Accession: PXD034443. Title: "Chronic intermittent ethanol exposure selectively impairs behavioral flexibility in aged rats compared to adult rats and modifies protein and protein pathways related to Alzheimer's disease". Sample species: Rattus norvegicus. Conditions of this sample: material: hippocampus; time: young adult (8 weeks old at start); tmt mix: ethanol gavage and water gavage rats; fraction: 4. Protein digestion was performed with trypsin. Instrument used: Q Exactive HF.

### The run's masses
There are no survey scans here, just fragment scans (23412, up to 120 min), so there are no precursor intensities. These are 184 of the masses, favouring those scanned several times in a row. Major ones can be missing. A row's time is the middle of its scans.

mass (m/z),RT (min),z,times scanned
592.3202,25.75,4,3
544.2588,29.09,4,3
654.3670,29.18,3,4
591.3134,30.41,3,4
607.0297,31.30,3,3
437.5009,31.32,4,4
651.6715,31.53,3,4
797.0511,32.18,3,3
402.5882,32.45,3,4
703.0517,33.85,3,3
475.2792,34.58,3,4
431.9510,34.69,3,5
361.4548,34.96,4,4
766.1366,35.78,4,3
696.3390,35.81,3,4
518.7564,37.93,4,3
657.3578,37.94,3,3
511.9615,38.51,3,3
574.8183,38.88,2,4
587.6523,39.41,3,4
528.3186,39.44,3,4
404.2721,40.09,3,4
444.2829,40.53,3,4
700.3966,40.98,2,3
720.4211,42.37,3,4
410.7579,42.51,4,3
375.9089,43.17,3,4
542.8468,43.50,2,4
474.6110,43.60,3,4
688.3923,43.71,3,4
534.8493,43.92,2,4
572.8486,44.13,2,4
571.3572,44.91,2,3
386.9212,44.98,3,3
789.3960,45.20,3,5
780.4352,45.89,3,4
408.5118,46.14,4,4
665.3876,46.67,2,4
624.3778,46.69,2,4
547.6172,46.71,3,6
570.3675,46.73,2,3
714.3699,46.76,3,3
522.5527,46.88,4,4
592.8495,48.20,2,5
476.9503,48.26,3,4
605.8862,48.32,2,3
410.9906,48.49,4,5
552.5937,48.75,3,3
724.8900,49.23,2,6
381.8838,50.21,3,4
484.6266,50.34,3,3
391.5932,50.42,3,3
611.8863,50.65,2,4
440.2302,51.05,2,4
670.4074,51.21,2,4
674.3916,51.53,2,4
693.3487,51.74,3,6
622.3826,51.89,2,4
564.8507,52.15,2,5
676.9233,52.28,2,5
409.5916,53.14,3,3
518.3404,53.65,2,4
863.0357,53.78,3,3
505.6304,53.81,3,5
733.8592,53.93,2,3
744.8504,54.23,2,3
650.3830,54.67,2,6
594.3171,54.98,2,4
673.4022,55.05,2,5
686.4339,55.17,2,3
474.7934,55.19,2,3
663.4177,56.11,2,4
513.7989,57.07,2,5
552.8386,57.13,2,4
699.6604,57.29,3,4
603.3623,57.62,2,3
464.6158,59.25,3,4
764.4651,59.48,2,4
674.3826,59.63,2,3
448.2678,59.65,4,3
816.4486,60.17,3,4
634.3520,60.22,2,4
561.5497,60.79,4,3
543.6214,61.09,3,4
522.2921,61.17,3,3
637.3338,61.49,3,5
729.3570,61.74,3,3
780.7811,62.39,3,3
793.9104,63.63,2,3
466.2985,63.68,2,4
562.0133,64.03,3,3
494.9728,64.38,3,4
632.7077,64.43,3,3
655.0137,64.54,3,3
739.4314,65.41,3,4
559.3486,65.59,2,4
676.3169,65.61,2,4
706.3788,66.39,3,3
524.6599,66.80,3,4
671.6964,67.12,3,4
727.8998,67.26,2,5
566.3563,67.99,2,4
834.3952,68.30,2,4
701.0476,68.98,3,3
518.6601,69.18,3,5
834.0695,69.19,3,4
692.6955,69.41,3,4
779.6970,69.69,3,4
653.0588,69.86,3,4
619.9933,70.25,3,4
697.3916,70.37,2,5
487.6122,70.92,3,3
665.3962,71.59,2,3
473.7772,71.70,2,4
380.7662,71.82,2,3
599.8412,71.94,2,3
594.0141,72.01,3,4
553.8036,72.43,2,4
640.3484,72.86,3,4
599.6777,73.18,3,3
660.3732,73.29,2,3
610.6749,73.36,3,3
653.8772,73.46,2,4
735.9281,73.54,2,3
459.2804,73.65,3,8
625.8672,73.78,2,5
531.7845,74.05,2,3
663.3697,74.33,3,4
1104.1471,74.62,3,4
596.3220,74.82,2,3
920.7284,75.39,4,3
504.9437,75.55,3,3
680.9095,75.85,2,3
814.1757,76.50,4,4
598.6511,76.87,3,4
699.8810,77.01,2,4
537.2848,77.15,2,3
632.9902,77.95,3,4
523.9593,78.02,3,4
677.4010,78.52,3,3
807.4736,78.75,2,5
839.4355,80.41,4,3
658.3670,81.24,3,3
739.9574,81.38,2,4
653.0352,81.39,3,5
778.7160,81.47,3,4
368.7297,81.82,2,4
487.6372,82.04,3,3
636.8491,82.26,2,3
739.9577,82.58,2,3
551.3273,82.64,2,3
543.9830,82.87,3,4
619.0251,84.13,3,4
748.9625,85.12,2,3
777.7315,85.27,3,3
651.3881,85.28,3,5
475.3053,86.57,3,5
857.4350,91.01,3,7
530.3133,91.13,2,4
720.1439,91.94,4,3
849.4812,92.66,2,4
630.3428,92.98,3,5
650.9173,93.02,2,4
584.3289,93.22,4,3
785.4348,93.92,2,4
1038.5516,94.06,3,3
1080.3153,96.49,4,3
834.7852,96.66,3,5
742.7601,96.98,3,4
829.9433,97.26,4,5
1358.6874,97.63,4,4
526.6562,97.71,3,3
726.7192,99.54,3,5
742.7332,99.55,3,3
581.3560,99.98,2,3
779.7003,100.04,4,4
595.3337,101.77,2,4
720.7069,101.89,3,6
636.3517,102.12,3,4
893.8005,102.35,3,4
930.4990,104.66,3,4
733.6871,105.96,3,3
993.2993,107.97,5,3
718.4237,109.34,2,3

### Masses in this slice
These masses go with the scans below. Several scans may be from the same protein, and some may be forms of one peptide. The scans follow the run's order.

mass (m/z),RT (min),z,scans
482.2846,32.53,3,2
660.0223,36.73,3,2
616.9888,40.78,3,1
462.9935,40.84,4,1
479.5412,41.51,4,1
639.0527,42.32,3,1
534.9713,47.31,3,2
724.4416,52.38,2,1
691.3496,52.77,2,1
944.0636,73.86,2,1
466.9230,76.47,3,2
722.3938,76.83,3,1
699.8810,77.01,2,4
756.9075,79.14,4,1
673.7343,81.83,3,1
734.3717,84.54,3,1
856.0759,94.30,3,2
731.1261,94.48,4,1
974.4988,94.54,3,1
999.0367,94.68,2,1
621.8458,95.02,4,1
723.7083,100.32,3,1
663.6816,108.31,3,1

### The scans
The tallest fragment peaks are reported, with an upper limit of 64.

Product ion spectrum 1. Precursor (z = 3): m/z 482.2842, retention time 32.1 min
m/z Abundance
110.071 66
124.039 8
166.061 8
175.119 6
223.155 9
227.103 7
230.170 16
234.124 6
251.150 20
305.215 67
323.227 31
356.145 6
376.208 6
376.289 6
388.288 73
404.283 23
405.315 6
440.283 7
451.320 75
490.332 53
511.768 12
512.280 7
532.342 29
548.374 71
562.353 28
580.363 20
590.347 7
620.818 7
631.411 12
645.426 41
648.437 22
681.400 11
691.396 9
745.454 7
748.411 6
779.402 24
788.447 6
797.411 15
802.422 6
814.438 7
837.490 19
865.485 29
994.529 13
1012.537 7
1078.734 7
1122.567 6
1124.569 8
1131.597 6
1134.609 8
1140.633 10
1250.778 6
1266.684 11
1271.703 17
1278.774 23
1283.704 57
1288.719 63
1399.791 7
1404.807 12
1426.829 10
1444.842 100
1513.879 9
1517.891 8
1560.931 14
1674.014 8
Match: [+304.2071]-VQVN[-17.0265]HEK[+304.2071]
Match confidence: tentative
Source protein: Hexokinase-1 (Hk1, P05708), if the peptide is right
Fragment ions: 451.320 is y1; 580.363 is y2; 814.438 is y4; 404.283 is b1; 532.342 is b2; 631.411 is b3; 865.485 is b5; 994.529 is b6; 562.353 is y2-H2O; 797.411 is y4-NH3; 512.280 is y6-H2O²⁺; 376.289 is a1; 837.490 is a5; 1444.842 is p; 110.071 is imm. H; 305.215 is cleaved tag

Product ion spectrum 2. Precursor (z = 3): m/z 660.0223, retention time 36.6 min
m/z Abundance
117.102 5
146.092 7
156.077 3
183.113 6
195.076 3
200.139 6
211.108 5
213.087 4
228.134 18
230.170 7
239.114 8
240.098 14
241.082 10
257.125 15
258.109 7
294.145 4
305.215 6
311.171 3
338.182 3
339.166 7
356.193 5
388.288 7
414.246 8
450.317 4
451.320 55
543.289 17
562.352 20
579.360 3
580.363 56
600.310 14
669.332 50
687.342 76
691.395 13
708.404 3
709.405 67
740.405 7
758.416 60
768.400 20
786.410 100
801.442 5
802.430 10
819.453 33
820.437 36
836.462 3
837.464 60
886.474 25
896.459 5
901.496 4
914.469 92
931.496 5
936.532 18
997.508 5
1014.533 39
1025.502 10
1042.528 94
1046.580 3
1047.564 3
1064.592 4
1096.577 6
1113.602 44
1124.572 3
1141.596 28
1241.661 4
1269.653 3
Match: RGTVEGSVQQVQEEK[+304.2071]
Match confidence: confident
Source protein: PHD finger protein 24 (Phf24, A0A8I6GMB9)
Fragment ions: 451.320 is y1; 580.363 is y2; 709.405 is y3; 837.464 is y4; 936.532 is y5; 1064.592 is y6; 414.246 is b4; 543.289 is b5; 600.310 is b6; 687.342 is b7; 786.410 is b8; 914.469 is b9; 1042.528 is b10; 1141.596 is b11; 1269.653 is b12; 562.352 is y2-H2O; 691.395 is y3-H2O; 819.453 is y4-H2O; 820.437 is y4-NH3; 1046.580 is y6-H2O; 1047.564 is y6-NH3; 669.332 is b7-H2O; 768.400 is b8-H2O; 896.459 is b9-H2O; 1025.502 is b10-NH3; 1124.572 is b11-NH3; 758.416 is a8; 886.474 is a9; 1014.533 is a10; 1113.602 is a11; 1241.661 is a12; 200.139 is int. VQ-CO; 228.134 is int. VQ; 240.098 is int. QE-H2O; 257.125 is int. QQ; 258.109 is int. QE; 356.193 is int. VQQ; 305.215 is cleaved tag

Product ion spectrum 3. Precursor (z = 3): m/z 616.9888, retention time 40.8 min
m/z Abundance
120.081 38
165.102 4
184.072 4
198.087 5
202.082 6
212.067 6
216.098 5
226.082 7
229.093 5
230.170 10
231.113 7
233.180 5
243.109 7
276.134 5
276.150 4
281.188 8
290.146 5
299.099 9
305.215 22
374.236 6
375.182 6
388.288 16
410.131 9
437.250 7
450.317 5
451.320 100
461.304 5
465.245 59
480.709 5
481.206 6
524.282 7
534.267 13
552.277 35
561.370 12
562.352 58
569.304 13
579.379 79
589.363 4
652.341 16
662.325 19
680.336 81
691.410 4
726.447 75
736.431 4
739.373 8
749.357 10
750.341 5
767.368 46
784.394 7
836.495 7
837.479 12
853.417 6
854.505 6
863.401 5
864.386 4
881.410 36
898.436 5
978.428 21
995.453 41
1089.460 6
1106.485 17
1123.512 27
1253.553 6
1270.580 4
Match: [+304.2071]-C[+57.0215]SQSNNQFQK[+304.2071]
Match confidence: confident
Source protein: Active breakpoint cluster region-related protein (Abr, A0A0G2JTR4)
Fragment ions: 451.320 is y1; 579.379 is y2; 726.447 is y3; 854.505 is y4; 465.245 is b1; 552.277 is b2; 680.336 is b3; 767.368 is b4; 881.410 is b5; 995.453 is b6; 1123.512 is b7; 1270.580 is b8; 561.370 is y2-H2O; 562.352 is y2-NH3; 836.495 is y4-H2O; 837.479 is y4-NH3; 534.267 is b2-H2O; 662.325 is b3-H2O; 749.357 is b4-H2O; 750.341 is b4-NH3; 863.401 is b5-H2O; 864.386 is b5-NH3; 978.428 is b6-NH3; 1106.485 is b7-NH3; 1253.553 is b8-NH3; 437.250 is a1; 524.282 is a2; 652.341 is a3; 739.373 is a4; 853.417 is a5; 184.072 is int. SN-H2O; 198.087 is int. SQ-H2O; 202.082 is int. SN; 216.098 is int. SQ; 229.093 is int. NN; 243.109 is int. NQ; 276.134 is int. QF; 120.081 is imm. F; 305.215 is cleaved tag

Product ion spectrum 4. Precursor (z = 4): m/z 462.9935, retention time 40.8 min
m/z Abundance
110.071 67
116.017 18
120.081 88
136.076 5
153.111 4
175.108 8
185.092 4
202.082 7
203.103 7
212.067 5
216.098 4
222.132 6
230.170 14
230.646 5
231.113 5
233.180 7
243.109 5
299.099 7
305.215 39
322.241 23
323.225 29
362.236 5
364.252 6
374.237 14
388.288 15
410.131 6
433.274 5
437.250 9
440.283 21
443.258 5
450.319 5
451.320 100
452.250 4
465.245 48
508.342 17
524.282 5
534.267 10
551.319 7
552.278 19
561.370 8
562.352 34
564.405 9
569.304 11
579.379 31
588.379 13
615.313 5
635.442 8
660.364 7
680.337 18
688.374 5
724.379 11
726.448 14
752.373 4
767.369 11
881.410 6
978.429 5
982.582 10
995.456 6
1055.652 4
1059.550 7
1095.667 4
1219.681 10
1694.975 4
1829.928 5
Same neutral mass as scan 3, at another charge and at about the same time. The peaks in common include that scan's b2, b3, b4, b5, b6, y1, y2 and y3.
Match: [+304.2071]-C[+57.0215]SQSNNQFQK[+304.2071]
Match confidence: confident
Source protein: Active breakpoint cluster region-related protein (Abr, A0A0G2JTR4)
Fragment ions: 451.320 is y1; 579.379 is y2; 726.448 is y3; 465.245 is b1; 552.278 is b2; 680.337 is b3; 767.369 is b4; 881.410 is b5; 995.456 is b6; 561.370 is y2-H2O; 562.352 is y2-NH3; 534.267 is b2-H2O; 978.429 is b6-NH3; 437.250 is a1; 524.282 is a2; 202.082 is int. SN; 216.098 is int. SQ; 243.109 is int. NQ; 120.081 is imm. F; 305.215 is cleaved tag

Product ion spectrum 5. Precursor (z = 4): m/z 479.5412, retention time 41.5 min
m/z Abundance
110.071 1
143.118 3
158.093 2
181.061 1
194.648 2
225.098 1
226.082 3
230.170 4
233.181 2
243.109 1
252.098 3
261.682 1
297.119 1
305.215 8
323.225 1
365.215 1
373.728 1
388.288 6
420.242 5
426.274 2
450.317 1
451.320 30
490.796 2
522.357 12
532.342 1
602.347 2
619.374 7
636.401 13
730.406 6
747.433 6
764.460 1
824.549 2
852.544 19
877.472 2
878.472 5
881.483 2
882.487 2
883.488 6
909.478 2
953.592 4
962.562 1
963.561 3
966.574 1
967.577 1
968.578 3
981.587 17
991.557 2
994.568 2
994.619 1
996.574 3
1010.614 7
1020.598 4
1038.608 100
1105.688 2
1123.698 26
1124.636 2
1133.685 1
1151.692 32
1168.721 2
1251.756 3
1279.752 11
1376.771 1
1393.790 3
Match: [+304.2071]-DK[+304.2071]EGIQNAK[+304.2071]
Match confidence: confident
Source protein: Hexokinase-1 (Hk1, P05708)
Fragment ions: 451.320 is y1; 522.357 is y2; 261.682 is y2²⁺; 636.401 is y3; 764.460 is y4; 420.242 is b1; 852.544 is b2; 981.587 is b3; 1038.608 is b4; 1151.692 is b5; 1279.752 is b6; 1393.790 is b7; 619.374 is y3-NH3; 747.433 is y4-NH3; 1020.598 is b4-H2O; 1133.685 is b5-H2O; 1376.771 is b7-NH3; 824.549 is a2; 953.592 is a3; 1010.614 is a4; 1123.698 is a5; 1251.756 is a6; 243.109 is int. QN; 305.215 is cleaved tag

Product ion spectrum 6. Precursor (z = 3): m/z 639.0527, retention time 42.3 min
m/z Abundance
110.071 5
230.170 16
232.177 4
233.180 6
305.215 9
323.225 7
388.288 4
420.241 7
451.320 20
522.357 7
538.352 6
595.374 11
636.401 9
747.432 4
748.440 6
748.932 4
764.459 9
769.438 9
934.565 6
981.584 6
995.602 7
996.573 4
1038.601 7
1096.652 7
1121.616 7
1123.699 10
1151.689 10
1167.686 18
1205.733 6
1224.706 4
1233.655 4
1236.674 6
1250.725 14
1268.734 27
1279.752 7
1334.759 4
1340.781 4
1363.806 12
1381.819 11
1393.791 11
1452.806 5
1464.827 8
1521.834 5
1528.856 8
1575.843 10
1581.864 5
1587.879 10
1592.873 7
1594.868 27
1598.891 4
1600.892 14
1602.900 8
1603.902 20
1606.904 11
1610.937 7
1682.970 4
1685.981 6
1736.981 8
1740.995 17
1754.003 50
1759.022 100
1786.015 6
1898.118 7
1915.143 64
The same neutral mass as scan 5, in a different charge state. Shared peaks include that scan's b4, b5, b6, b7, y1, y2, y3 and y4.
Match: [+304.2071]-DK[+304.2071]EGIQNAK[+304.2071]
Match confidence: fairly confident
Source protein: Hexokinase-1 (Hk1, P05708)
Fragment ions: 451.320 is y1; 522.357 is y2; 636.401 is y3; 764.459 is y4; 934.565 is y6; 420.241 is b1; 981.584 is b3; 1038.601 is b4; 1151.689 is b5; 1279.752 is b6; 1393.791 is b7; 1464.827 is b8; 747.432 is y4-NH3; 1123.699 is a5; 1915.143 is p; 305.215 is cleaved tag

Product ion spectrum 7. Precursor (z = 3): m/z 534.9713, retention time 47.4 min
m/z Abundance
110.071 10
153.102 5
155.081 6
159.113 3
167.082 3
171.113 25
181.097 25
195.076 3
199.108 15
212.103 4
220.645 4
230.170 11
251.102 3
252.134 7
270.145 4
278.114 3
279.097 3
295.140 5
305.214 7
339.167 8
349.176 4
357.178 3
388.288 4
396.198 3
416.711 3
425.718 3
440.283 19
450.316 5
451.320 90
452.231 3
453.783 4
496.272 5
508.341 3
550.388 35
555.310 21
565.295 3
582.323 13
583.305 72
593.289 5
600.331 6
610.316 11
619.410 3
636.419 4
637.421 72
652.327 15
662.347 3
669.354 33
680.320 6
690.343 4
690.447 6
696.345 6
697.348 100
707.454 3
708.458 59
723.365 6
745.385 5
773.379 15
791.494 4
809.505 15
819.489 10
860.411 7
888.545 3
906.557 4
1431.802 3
Match: [+304.2071]-DYNPTASVK[+304.2071]
Match confidence: confident
Source protein: Hexokinase-1 (Hk1, P05708)
Fragment ions: 451.320 is y1; 550.388 is y2; 637.421 is y3; 708.458 is y4; 809.505 is y5; 906.557 is y6; 453.783 is y6²⁺; 583.305 is b2; 697.348 is b3; 619.410 is y3-H2O; 690.447 is y4-H2O; 791.494 is y5-H2O; 888.545 is y6-H2O; 565.295 is b2-H2O; 680.320 is b3-NH3; 555.310 is a2; 669.354 is a3; 171.113 is int. PT-CO; 181.097 is int. PT-H2O; 199.108 is int. PT; 212.103 is int. NP; 252.134 is int. PTA-H2O; 270.145 is int. PTA; 278.114 is int. YN; 357.178 is int. PTAS; 305.214 is cleaved tag

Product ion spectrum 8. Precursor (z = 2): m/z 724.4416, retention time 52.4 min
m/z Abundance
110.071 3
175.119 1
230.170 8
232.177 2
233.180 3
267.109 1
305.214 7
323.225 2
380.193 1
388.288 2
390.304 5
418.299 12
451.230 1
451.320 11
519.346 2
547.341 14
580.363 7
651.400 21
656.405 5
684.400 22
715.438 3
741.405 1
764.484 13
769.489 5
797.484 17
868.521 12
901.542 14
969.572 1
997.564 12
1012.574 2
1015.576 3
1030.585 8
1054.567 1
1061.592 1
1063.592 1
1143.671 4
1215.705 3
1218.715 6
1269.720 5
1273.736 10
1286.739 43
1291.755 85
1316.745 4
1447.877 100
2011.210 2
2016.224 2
Match: [+304.2071]-LEHLAEK[+304.2071]
Match confidence: confident
Source protein: Actinin alpha 2 (Actn2, A0A8I6ARF4)
Fragment ions: 451.320 is y1; 580.363 is y2; 651.400 is y3; 764.484 is y4; 901.542 is y5; 1030.585 is y6; 418.299 is b1; 547.341 is b2; 684.400 is b3; 797.484 is b4; 868.521 is b5; 997.564 is b6; 1012.574 is y6-H2O; 390.304 is a1; 519.346 is a2; 656.405 is a3; 769.489 is a4; 969.572 is a6; 715.438 is p-H2O²⁺; 1447.877 is p; 380.193 is int. EHL; 451.230 is int. EHLA; 110.071 is imm. H; 305.214 is cleaved tag

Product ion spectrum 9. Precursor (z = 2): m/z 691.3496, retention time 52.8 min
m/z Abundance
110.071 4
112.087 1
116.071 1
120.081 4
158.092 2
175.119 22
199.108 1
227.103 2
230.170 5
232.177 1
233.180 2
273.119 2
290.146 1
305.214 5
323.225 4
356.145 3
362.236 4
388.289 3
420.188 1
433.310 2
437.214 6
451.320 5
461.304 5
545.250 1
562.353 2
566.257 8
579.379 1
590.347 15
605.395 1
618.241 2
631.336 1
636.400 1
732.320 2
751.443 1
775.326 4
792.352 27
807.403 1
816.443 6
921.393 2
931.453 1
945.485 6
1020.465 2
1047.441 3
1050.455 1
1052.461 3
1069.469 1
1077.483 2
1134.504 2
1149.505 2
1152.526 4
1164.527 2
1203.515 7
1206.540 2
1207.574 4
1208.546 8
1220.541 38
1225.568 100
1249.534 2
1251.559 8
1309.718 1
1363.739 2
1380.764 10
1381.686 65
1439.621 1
Match: [+304.2071]-GVEPEEFDR
Match confidence: confident
Source protein: PHD finger protein 24 (Phf24, A0A8I6GMB9)
Fragment ions: 175.119 is y1; 290.146 is y2; 437.214 is y3; 566.257 is y4; 792.352 is y6; 921.393 is y7; 1020.465 is y8; 362.236 is b1; 461.304 is b2; 590.347 is b3; 816.443 is b5; 945.485 is b6; 1207.574 is b8; 158.092 is y1-NH3; 273.119 is y2-NH3; 420.188 is y3-NH3; 775.326 is y6-NH3; 433.310 is a2; 562.353 is a3; 1381.686 is p; 356.145 is int. EPE; 618.241 is int. PEEFD; 112.087 is imm. R-NH3; 120.081 is imm. F; 305.214 is cleaved tag

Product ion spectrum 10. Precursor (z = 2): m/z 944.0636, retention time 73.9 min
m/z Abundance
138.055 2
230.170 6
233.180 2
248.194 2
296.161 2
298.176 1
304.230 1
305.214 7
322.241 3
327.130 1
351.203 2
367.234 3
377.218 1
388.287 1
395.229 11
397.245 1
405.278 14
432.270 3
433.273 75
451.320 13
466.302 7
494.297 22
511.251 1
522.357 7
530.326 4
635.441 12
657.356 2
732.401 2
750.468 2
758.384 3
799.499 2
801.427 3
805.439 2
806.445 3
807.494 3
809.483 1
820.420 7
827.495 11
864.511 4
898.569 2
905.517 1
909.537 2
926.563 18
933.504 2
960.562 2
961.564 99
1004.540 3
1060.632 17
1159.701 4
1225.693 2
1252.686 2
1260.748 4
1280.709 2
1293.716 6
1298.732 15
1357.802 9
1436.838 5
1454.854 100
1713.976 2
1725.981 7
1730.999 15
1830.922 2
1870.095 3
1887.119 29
Match: [+304.2071]-QPPTVVPGGDLAK[+304.2071]
Match confidence: confident
Source protein: Tubulin alpha-1B chain (Tuba1b, Q6P9V9) (or a close relative)
Fragment ions: 451.320 is y1; 522.357 is y2; 635.441 is y3; 750.468 is y4; 807.494 is y5; 864.511 is y6; 961.564 is y7; 1060.632 is y8; 1159.701 is y9; 1260.748 is y10; 1357.802 is y11; 1454.854 is y12; 433.273 is b1; 530.326 is b2; 827.495 is b5; 926.563 is b6; 1252.686 is b10; 1436.838 is y12-H2O; 809.483 is b5-H2O; 909.537 is b6-NH3; 405.278 is a1; 799.499 is a5; 898.569 is a6; 1887.119 is p; 296.161 is int. PPT; 298.176 is int. PTV; 327.130 is int. PGGD; 395.229 is int. PPTV; 397.245 is int. PTVV; 494.297 is int. PPTVV; 511.251 is int. PGGDLA; 305.214 is cleaved tag

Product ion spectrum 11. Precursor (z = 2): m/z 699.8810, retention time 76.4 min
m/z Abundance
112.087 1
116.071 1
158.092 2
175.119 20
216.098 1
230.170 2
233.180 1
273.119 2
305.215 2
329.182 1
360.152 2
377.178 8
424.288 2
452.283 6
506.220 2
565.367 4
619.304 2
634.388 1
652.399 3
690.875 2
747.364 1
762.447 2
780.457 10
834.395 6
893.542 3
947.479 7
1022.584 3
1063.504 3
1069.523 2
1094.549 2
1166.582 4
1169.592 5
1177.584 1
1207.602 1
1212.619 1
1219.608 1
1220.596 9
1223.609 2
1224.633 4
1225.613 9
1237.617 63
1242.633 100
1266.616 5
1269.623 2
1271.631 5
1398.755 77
Match: [+304.2071]-FLSQIESDR
Match confidence: confident
Source protein: Hexokinase-1 (Hk1, P05708)
Fragment ions: 175.119 is y1; 377.178 is y3; 506.220 is y4; 619.304 is y5; 747.364 is y6; 834.395 is y7; 947.479 is y8; 452.283 is b1; 565.367 is b2; 652.399 is b3; 780.457 is b4; 893.542 is b5; 1022.584 is b6; 1224.633 is b8; 158.092 is y1-NH3; 273.119 is y2-NH3; 360.152 is y3-NH3; 634.388 is b3-H2O; 762.447 is b4-H2O; 424.288 is a1; 690.875 is p-H2O²⁺; 1398.755 is p; 329.182 is int. LSQ; 112.087 is imm. R-NH3; 305.215 is cleaved tag

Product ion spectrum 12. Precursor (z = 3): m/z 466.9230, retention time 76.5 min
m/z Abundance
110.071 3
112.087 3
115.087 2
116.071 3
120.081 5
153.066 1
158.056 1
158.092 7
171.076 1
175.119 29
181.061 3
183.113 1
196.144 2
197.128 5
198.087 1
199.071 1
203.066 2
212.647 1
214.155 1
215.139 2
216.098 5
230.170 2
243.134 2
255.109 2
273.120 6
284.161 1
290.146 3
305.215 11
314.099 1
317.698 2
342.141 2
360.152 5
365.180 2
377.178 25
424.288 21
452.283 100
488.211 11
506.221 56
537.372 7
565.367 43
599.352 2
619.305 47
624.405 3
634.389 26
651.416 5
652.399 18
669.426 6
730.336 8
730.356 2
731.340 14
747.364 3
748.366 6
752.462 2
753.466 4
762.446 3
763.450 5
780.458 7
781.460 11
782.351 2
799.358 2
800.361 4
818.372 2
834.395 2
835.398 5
Same neutral mass as scan 11, in a different charge state and at about the same time. Recurring here: that scan's b3, b4, y1, y3, y4, y5, y6 and y7.
Match: [+304.2071]-FLSQIESDR
Match confidence: confident
Source protein: Hexokinase-1 (Hk1, P05708)
Fragment ions: 175.119 is y1; 290.146 is y2; 377.178 is y3; 506.221 is y4; 619.305 is y5; 747.364 is y6; 834.395 is y7; 452.283 is b1; 565.367 is b2; 652.399 is b3; 780.458 is b4; 158.092 is y1-NH3; 273.120 is y2-NH3; 360.152 is y3-NH3; 488.211 is y4-H2O; 730.336 is y6-NH3; 365.180 is y6-H2O²⁺; 634.389 is b3-H2O; 762.446 is b4-H2O; 424.288 is a1; 537.372 is a2; 624.405 is a3; 752.462 is a4; 198.087 is int. SQ-H2O; 203.066 is int. SD; 215.139 is int. IE-CO; 216.098 is int. SQ; 243.134 is int. IE; 112.087 is imm. R-NH3; 120.081 is imm. F; 305.215 is cleaved tag

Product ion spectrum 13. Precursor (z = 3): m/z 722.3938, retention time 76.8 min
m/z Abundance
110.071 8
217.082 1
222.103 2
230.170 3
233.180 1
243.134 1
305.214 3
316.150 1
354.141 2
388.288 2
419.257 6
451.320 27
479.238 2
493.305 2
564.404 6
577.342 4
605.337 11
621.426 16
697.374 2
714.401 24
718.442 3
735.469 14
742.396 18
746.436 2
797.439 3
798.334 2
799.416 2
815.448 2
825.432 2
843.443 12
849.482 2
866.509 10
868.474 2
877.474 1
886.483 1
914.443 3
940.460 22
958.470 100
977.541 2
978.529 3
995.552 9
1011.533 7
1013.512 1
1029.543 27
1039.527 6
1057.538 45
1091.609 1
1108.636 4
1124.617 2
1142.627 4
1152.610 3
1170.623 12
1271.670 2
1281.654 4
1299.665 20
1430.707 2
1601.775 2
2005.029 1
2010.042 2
Match: [+304.2071]-NWHTDVIEMNGIK[+304.2071]
Match confidence: confident
Source protein: Active breakpoint cluster region-related protein (Abr, A0A0G2JTR4)
Fragment ions: 451.320 is y1; 564.404 is y2; 621.426 is y3; 735.469 is y4; 866.509 is y5; 995.552 is y6; 1108.636 is y7; 419.257 is b1; 605.337 is b2; 742.396 is b3; 843.443 is b4; 958.470 is b5; 1057.538 is b6; 1170.623 is b7; 1299.665 is b8; 1430.707 is b9; 1601.775 is b11; 718.442 is y4-NH3; 849.482 is y5-NH3; 977.541 is y6-H2O; 978.529 is y6-NH3; 1091.609 is y7-NH3; 825.432 is b4-H2O; 940.460 is b5-H2O; 1039.527 is b6-H2O; 1152.610 is b7-H2O; 1281.654 is b8-H2O; 577.342 is a2; 714.401 is a3; 815.448 is a4; 1029.543 is a6; 1142.627 is a7; 1271.670 is a8; 217.082 is int. TD; 243.134 is int. IE; 316.150 is int. TDV; 354.141 is int. HTD; 110.071 is imm. H; 305.214 is cleaved tag

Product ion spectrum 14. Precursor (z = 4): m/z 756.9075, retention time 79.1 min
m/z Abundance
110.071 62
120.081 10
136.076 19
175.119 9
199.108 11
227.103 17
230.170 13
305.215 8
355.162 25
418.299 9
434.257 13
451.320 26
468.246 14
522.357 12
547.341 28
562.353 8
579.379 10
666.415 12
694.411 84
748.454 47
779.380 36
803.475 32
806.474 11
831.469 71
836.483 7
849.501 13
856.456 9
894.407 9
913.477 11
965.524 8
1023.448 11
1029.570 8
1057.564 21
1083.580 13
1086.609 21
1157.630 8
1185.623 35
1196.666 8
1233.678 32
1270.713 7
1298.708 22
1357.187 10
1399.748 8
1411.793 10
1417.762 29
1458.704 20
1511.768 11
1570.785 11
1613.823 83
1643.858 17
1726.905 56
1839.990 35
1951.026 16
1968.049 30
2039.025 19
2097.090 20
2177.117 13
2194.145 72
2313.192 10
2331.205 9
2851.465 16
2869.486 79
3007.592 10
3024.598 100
Match: [+304.2071]-Q[+0.9840]LFHPEQLITGK[+304.2071]EDAANNYAR
Match confidence: confident
Source protein: Tubulin alpha-1B chain (Tuba1b, Q6P9V9) (or a close relative)
Fragment ions: 175.119 is y1; 779.380 is y7; 894.407 is y8; 1023.448 is y9; 1613.823 is y12; 1726.905 is y13; 1839.990 is y14; 1968.049 is y15; 2097.090 is y16; 2194.145 is y17; 2331.205 is y18; 434.257 is b1; 547.341 is b2; 694.411 is b3; 831.469 is b4; 1057.564 is b6; 1185.623 is b7; 1298.708 is b8; 1411.793 is b9; 1951.026 is y15-NH3; 2177.117 is y17-NH3; 2313.192 is y18-H2O; 666.415 is a3; 803.475 is a4; 1029.570 is a6; 1157.630 is a7; 1270.713 is a8; 3024.598 is p; 199.108 is int. PE-CO; 227.103 is int. PE; 355.162 is int. PEQ; 468.246 is int. PEQL; 562.353 is int. K[+304.2071]E; 110.071 is imm. H; 120.081 is imm. F; 136.076 is imm. Y; 305.215 is cleaved tag

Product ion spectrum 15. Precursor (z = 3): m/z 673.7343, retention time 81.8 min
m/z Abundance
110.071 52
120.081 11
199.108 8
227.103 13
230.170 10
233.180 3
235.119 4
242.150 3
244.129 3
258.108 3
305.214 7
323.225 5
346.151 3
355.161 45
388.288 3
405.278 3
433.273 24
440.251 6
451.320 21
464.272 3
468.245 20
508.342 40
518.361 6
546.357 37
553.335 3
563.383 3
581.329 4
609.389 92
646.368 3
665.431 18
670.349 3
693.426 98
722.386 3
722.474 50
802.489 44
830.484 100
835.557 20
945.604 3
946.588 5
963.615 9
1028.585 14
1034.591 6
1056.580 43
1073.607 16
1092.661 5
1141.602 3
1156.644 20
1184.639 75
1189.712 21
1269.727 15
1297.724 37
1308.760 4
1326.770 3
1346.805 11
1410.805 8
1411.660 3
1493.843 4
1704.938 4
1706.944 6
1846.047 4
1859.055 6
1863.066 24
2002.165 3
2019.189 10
Match: [+304.2071]-QLFHPEQLITGK[+304.2071]
Match confidence: confident
Source protein: Tubulin alpha-1B chain (Tuba1b, Q6P9V9) (or a close relative)
Fragment ions: 451.320 is y1; 508.342 is y2; 609.389 is y3; 722.474 is y4; 835.557 is y5; 963.615 is y6; 1092.661 is y7; 1189.712 is y8; 1326.770 is y9; 433.273 is b1; 546.357 is b2; 693.426 is b3; 830.484 is b4; 464.272 is b5²⁺; 1056.580 is b6; 1184.639 is b7; 1297.724 is b8; 1410.805 is b9; 945.604 is y6-H2O; 946.588 is y6-NH3; 1308.760 is y9-H2O; 1493.843 is b10-H2O; 405.278 is a1; 518.361 is a2; 665.431 is a3; 802.489 is a4; 1028.585 is a6; 1156.644 is a7; 1269.727 is a8; 2019.189 is p; 199.108 is int. PE-CO; 227.103 is int. PE; 235.119 is int. HP; 242.150 is int. QL; 258.108 is int. EQ; 355.161 is int. PEQ; 468.245 is int. PEQL; 581.329 is int. PEQLI; 110.071 is imm. H; 120.081 is imm. F; 305.214 is cleaved tag

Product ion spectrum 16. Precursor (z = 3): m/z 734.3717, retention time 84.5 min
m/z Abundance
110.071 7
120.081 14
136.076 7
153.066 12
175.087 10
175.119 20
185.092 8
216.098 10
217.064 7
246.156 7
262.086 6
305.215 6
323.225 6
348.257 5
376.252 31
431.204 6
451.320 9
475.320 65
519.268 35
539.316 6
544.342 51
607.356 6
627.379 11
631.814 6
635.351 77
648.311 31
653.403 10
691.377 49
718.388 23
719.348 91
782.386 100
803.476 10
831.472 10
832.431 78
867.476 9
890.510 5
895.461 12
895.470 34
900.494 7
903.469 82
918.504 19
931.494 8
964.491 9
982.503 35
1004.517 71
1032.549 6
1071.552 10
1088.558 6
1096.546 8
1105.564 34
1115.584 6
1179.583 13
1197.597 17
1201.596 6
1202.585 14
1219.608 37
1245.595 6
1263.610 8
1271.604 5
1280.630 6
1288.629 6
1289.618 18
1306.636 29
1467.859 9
Match: [+304.2071]-AVC[+57.0215]M[+15.9949]LSNTTAIAEAW[+15.9949]AR
Match confidence: leaning
Source protein: Tubulin alpha-1B chain (Tuba1b, Q6P9V9) (or a close relative), if the peptide is right
Fragment ions: 175.119 is y1; 246.156 is y2; 519.268 is y4; 648.311 is y5; 719.348 is y6; 832.431 is y7; 903.469 is y8; 1004.517 is y9; 1105.564 is y10; 1219.608 is y11; 1306.636 is y12; 376.252 is b1; 475.320 is b2; 635.351 is b3; 782.386 is b4; 895.470 is b5; 982.503 is b6; 1096.546 is b7; 1197.597 is b8; 431.204 is y3-NH3; 1201.596 is y11-H2O; 1202.585 is y11-NH3; 1288.629 is y12-H2O; 1289.618 is y12-NH3; 718.388 is b4-CH4SO; 831.472 is b5-CH4SO; 918.504 is b6-CH4SO; 964.491 is b6-H2O; 1032.549 is b7-CH4SO; 1179.583 is b8-H2O; 1280.630 is b9-H2O; 348.257 is a1; 607.356 is a3; 867.476 is a5; 216.098 is int. NT; 305.215 is cleaved tag

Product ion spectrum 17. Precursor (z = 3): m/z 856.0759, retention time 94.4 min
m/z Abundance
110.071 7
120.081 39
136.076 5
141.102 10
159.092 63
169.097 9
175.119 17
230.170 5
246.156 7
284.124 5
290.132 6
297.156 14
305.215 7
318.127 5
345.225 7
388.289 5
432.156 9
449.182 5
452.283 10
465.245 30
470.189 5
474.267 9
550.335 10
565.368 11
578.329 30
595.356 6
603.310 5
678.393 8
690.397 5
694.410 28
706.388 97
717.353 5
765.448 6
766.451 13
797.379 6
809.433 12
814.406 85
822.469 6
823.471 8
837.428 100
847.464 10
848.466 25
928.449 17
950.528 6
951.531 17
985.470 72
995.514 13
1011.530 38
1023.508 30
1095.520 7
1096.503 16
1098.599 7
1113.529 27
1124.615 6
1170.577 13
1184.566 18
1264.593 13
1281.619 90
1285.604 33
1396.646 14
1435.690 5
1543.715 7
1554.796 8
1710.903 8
Match: [+304.2071]-C[+57.0215]IQMWFDPAQGNPNEEVAR
Match confidence: confident
Source protein: Folate receptor 1 (Adult), isoform CRA_b (Folr1, A6I6X2)
Fragment ions: 175.119 is y1; 246.156 is y2; 345.225 is y3; 474.267 is y4; 603.310 is y5; 717.353 is y6; 814.406 is y7; 928.449 is y8; 985.470 is y9; 1113.529 is y10; 1184.566 is y11; 1281.619 is y12; 1396.646 is y13; 1543.715 is y14; 465.245 is b1; 578.329 is b2; 706.388 is b3; 837.428 is b4; 1023.508 is b5; 1170.577 is b6; 1285.604 is b7; 797.379 is y7-NH3; 1095.520 is y10-H2O; 1096.503 is y10-NH3; 1264.593 is y12-NH3; 1435.690 is b9-H2O; 550.335 is a2; 678.393 is a3; 809.433 is a4; 995.514 is a5; 141.102 is int. PA-CO; 169.097 is int. PA; 284.124 is int. DPA; 290.132 is int. MW-CO; 297.156 is int. PAQ; 318.127 is int. MW; 449.182 is int. WFD; 470.189 is int. PNEE; 120.081 is imm. F; 159.092 is imm. W; 305.215 is cleaved tag
Probably mixed in: [+304.2071]-FIEAGQFNDNLYGTSIQSVR, 3+, precursor 855.11. Ions: 565.368 is b2; 694.410 is b3; 765.448 is b4; 822.469 is b5; 847.464 is y8; 950.528 is b6

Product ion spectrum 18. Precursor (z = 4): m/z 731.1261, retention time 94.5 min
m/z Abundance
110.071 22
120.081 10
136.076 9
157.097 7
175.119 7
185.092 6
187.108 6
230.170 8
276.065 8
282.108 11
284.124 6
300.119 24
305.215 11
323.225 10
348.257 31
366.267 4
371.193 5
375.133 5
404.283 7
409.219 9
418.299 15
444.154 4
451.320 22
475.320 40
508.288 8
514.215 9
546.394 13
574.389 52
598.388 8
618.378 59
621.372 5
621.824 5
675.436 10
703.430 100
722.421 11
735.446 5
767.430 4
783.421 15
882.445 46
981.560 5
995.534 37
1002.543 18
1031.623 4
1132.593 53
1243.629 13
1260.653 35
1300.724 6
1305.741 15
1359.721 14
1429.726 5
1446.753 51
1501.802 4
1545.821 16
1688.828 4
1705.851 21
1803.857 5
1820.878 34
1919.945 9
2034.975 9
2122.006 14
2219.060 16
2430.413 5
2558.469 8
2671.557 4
Match: [+304.2071]-LGVEPSDVDC[+57.0215]VSVQHIC[+57.0215]TIVSFR
Match confidence: confident
Source protein: Hexokinase-1 (Hk1, P05708)
Fragment ions: 175.119 is y1; 409.219 is y3; 508.288 is y4; 621.372 is y5; 722.421 is y6; 882.445 is y7; 995.534 is y8; 1132.593 is y9; 1260.653 is y10; 1359.721 is y11; 1446.753 is y12; 1545.821 is y13; 1705.851 is y14; 1820.878 is y15; 1919.945 is y16; 2034.975 is y17; 2122.006 is y18; 2219.060 is y19; 418.299 is b1; 475.320 is b2; 574.389 is b3; 703.430 is b4; 1002.543 is b7; 1243.629 is y10-NH3; 621.824 is y10-H2O²⁺; 1429.726 is y12-NH3; 1688.828 is y14-NH3; 1803.857 is y15-NH3; 546.394 is a3; 675.436 is a4; 157.097 is int. GV; 185.092 is int. PS; 187.108 is int. VS; 276.065 is int. DC[+57.0215]; 282.108 is int. PSD-H2O; 300.119 is int. PSD; 375.133 is int. VDC[+57.0215]; 514.215 is int. PSDVD; 110.071 is imm. H; 120.081 is imm. F; 305.215 is cleaved tag

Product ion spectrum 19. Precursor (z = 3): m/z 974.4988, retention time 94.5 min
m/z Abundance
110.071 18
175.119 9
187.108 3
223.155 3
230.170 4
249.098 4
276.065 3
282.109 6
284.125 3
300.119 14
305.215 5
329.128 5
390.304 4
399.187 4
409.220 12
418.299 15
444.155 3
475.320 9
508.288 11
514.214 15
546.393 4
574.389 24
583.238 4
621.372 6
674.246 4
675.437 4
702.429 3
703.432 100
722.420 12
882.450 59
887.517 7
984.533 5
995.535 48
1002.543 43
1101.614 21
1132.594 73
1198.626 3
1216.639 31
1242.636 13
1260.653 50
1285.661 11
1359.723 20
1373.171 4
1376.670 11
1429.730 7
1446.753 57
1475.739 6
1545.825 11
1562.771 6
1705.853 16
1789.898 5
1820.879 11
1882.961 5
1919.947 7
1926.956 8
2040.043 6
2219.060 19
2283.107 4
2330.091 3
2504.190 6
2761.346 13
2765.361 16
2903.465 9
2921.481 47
The same neutral mass as scan 18, at another charge and at about the same time. The peaks in common include scan 18's y10, y11, y12, y13, y14, y15, y16 and y19.
Match: [+304.2071]-LGVEPSDVDC[+57.0215]VSVQHIC[+57.0215]TIVSFR
Match confidence: confident
Source protein: Hexokinase-1 (Hk1, P05708)
Fragment ions: 175.119 is y1; 409.220 is y3; 508.288 is y4; 621.372 is y5; 722.420 is y6; 882.450 is y7; 995.535 is y8; 1132.594 is y9; 1260.653 is y10; 1359.723 is y11; 1446.753 is y12; 1545.825 is y13; 1705.853 is y14; 1820.879 is y15; 1919.947 is y16; 2219.060 is y19; 2504.190 is y22; 418.299 is b1; 475.320 is b2; 574.389 is b3; 703.432 is b4; 887.517 is b6; 1002.543 is b7; 1101.614 is b8; 1216.639 is b9; 1376.670 is b10; 1475.739 is b11; 1562.771 is b12; 1789.898 is b14; 1926.956 is b15; 2040.043 is b16; 1242.636 is y10-H2O; 1429.730 is y12-NH3; 2330.091 is y20-H2O; 984.533 is b7-H2O; 1198.626 is b9-H2O; 2283.107 is b18-H2O; 390.304 is a1; 546.393 is a3; 675.437 is a4; 2921.481 is p; 187.108 is int. VS; 276.065 is int. DC[+57.0215]; 282.109 is int. PSD-H2O; 300.119 is int. PSD; 399.187 is int. PSDV; 514.214 is int. PSDVD; 674.246 is int. PSDVDC[+57.0215]; 110.071 is imm. H; 305.215 is cleaved tag

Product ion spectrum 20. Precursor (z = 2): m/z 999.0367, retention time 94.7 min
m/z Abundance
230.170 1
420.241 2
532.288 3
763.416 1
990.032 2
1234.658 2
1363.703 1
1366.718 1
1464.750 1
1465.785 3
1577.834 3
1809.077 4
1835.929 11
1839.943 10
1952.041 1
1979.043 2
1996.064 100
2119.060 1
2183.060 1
Match: [+304.2071]-DLTEFQTNLVPYPR
Match confidence: fairly confident
Source protein: Tubulin alpha-1B chain (Tuba1b, Q6P9V9) (or a close relative)
Fragment ions: 532.288 is y4; 1234.658 is y10; 1363.703 is y11; 1464.750 is y12; 1577.834 is y13; 420.241 is b1; 763.416 is b4; 1366.718 is b9; 1465.785 is b10; 990.032 is p-H2O²⁺

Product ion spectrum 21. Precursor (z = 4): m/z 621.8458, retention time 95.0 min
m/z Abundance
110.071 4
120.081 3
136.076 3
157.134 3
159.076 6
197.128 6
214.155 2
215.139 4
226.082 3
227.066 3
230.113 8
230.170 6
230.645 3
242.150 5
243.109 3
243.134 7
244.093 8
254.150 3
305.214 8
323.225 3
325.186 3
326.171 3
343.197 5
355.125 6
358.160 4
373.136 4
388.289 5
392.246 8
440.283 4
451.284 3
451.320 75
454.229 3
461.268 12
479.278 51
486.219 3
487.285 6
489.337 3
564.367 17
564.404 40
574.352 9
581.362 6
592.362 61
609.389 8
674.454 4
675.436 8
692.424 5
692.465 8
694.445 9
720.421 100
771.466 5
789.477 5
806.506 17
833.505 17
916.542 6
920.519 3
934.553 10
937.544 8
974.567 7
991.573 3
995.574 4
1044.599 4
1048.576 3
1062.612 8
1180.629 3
Match: [+304.2071]-SSIQITGALEDQMNQLK[+304.2071]
Match confidence: confident
Source protein: Actinin alpha 2 (Actn2, A0A8I6ARF4)
Fragment ions: 451.320 is y1; 564.404 is y2; 692.465 is y3; 806.506 is y4; 937.544 is y5; 1180.629 is y7; 392.246 is b1; 479.278 is b2; 592.362 is b3; 720.421 is b4; 833.505 is b5; 934.553 is b6; 991.573 is b7; 1062.612 is b8; 674.454 is y3-H2O; 675.436 is y3-NH3; 789.477 is y4-NH3; 920.519 is y5-NH3; 1048.576 is y6-NH3; 461.268 is b2-H2O; 574.352 is b3-H2O; 916.542 is b6-H2O; 1044.599 is b8-H2O; 451.284 is a2; 564.367 is a3; 692.424 is a4; 159.076 is int. TG; 197.128 is int. IT-H2O; 214.155 is int. IQ-CO; 215.139 is int. IT; 230.113 is int. TGA; 242.150 is int. IQ; 243.109 is int. NQ; 243.134 is int. LE; 244.093 is int. DQ; 325.186 is int. QIT-H2O; 343.197 is int. QIT; 355.125 is int. EDQ-H2O; 358.160 is int. LED; 373.136 is int. EDQ; 486.219 is int. LEDQ; 305.214 is cleaved tag

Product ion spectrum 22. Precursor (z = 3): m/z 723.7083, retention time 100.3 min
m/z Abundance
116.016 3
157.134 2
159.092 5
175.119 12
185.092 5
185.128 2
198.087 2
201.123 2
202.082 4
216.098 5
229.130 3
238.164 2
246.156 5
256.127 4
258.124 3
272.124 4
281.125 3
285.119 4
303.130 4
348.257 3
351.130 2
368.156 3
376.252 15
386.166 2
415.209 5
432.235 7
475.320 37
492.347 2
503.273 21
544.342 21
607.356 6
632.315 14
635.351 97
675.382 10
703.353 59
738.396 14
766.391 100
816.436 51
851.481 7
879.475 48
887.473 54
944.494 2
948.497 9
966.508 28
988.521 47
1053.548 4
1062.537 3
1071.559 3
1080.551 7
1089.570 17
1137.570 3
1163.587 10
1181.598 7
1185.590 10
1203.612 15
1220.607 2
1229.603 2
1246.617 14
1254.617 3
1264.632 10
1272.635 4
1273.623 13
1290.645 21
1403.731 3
Match: [+304.2071]-AVC[+57.0215]MLSNTTAIAEAWAR
Match confidence: confident
Source protein: Tubulin alpha-1B chain (Tuba1b, Q6P9V9) (or a close relative)
Fragment ions: 175.119 is y1; 246.156 is y2; 432.235 is y3; 503.273 is y4; 632.315 is y5; 703.353 is y6; 816.436 is y7; 887.473 is y8; 988.521 is y9; 1089.570 is y10; 1203.612 is y11; 1290.645 is y12; 1403.731 is y13; 376.252 is b1; 475.320 is b2; 635.351 is b3; 766.391 is b4; 879.475 is b5; 966.508 is b6; 1080.551 is b7; 1181.598 is b8; 229.130 is y2-NH3; 415.209 is y3-NH3; 1071.559 is y10-H2O; 1272.635 is y12-H2O; 1273.623 is y12-NH3; 948.497 is b6-H2O; 1062.537 is b7-H2O; 1163.587 is b8-H2O; 1264.632 is b9-H2O; 348.257 is a1; 607.356 is a3; 738.396 is a4; 851.481 is a5; 157.134 is int. AI-CO; 185.128 is int. AI; 198.087 is int. NT-H2O; 201.123 is int. LS; 202.082 is int. SN; 216.098 is int. NT; 258.124 is int. AW; 272.124 is int. AEA; 285.119 is int. SNT-H2O; 303.130 is int. SNT; 159.092 is imm. W

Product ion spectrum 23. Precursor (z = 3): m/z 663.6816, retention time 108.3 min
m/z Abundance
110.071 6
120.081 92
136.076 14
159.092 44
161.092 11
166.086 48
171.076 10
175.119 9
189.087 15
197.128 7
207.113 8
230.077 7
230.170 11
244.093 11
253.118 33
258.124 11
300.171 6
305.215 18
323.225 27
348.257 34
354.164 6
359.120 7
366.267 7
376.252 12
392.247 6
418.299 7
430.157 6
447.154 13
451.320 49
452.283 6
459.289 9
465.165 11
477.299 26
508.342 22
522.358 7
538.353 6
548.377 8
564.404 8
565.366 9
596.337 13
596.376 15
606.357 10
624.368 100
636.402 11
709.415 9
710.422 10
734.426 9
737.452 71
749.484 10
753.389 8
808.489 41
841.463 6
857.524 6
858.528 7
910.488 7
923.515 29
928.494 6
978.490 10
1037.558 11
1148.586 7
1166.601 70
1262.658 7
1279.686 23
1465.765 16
Match: [+304.2071]-ATFIADNELWAVTSF
Match confidence: confident
Source protein: STE20-related kinase adapter protein alpha (Strada, Q7TNZ6)
Fragment ions: 166.086 is y1; 253.118 is y2; 354.164 is y3; 376.252 is b1; 477.299 is b2; 624.368 is b3; 737.452 is b4; 808.489 is b5; 923.515 is b6; 1037.558 is b7; 1166.601 is b8; 1279.686 is b9; 1465.765 is b10; 459.289 is b2-H2O; 606.357 is b3-H2O; 1148.586 is b8-H2O; 1262.658 is b9-NH3; 348.257 is a1; 596.376 is a3; 161.092 is int. TS-CO; 171.076 is int. TS-H2O; 189.087 is int. TS; 230.077 is int. DN; 244.093 is int. NE; 258.124 is int. WA; 300.171 is int. LW; 359.120 is int. DNE; 430.157 is int. ADNE; 120.081 is imm. F; 159.092 is imm. W; 305.215 is cleaved tag

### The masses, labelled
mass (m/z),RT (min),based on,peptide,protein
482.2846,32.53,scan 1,[+304.2071]-VQVN[-17.0265]HEK[+304.2071] (uncertain),"Hk1, if the peptide is right"
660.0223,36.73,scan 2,RGTVEGSVQQVQEEK[+304.2071],Phf24
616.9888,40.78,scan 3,[+304.2071]-C[+57.0215]SQSNNQFQK[+304.2071],Abr
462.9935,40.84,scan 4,[+304.2071]-C[+57.0215]SQSNNQFQK[+304.2071],Abr
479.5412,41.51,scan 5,[+304.2071]-DK[+304.2071]EGIQNAK[+304.2071],Hk1
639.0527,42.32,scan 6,[+304.2071]-DK[+304.2071]EGIQNAK[+304.2071],Hk1
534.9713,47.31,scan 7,[+304.2071]-DYNPTASVK[+304.2071],Hk1
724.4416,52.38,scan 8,[+304.2071]-LEHLAEK[+304.2071],Actn2
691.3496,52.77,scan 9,[+304.2071]-GVEPEEFDR,Phf24
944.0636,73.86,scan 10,[+304.2071]-QPPTVVPGGDLAK[+304.2071],Tuba1b (or a close relative)
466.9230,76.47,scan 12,[+304.2071]-FLSQIESDR,Hk1
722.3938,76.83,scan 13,[+304.2071]-NWHTDVIEMNGIK[+304.2071],Abr
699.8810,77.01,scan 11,[+304.2071]-FLSQIESDR,Hk1
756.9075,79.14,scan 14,[+304.2071]-Q[+0.9840]LFHPEQLITGK[+304.2071]EDAANNYAR,Tuba1b (or a close relative)
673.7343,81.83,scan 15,[+304.2071]-QLFHPEQLITGK[+304.2071],Tuba1b (or a close relative)
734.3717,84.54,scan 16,[+304.2071]-AVC[+57.0215]M[+15.9949]LSNTTAIAEAW[+15.9949]AR (uncertain),"Tuba1b (or a close relative), if the peptide is right"
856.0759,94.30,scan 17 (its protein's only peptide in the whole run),[+304.2071]-C[+57.0215]IQMWFDPAQGNPNEEVAR,Folr1 (rests on one peptide)
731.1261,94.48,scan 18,[+304.2071]-LGVEPSDVDC[+57.0215]VSVQHIC[+57.0215]TIVSFR,Hk1
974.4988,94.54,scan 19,[+304.2071]-LGVEPSDVDC[+57.0215]VSVQHIC[+57.0215]TIVSFR,Hk1
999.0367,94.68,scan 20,[+304.2071]-DLTEFQTNLVPYPR,Tuba1b (or a close relative)
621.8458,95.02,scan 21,[+304.2071]-SSIQITGALEDQMNQLK[+304.2071],Actn2
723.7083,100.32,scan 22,[+304.2071]-AVC[+57.0215]MLSNTTAIAEAWAR,Tuba1b (or a close relative)
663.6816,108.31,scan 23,[+304.2071]-ATFIADNELWAVTSF,Strada

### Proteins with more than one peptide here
- Scans 2 and 9: 2 peptides of PHD finger protein 24 (Phf24, A0A8I6GMB9). These scans cover residues 45-59 and 87-95 of its 400 residues.
- Scans 3, 4 and 13: 2 peptides of Active breakpoint cluster region-related protein (Abr, A0A0G2JTR4). These scans cover residues 201-210 and 607-619 of its 859 residues.
- Scans 5, 6, 7, 11, 12, 18 and 19: 4 peptides of Hexokinase-1 (Hk1, P05708). These scans cover residues 54-62, 345-353, 359-381 and 786-794 of its 918 residues. Scan 1 may belong here too.
- Scans 8 and 21: 2 peptides of Actinin alpha 2 (Actn2, A0A8I6ARF4). These scans cover residues 473-479 and 737-753 of its 968 residues.
- Scans 10, 14, 15, 20 and 22: 5 peptides of Tubulin alpha-1B chain (Tuba1b, Q6P9V9). These scans cover residues 85-105, 251-264, 358-370 and 374-390 of its 451 residues. Each could also come from a close relative. Scan 16 may belong here too.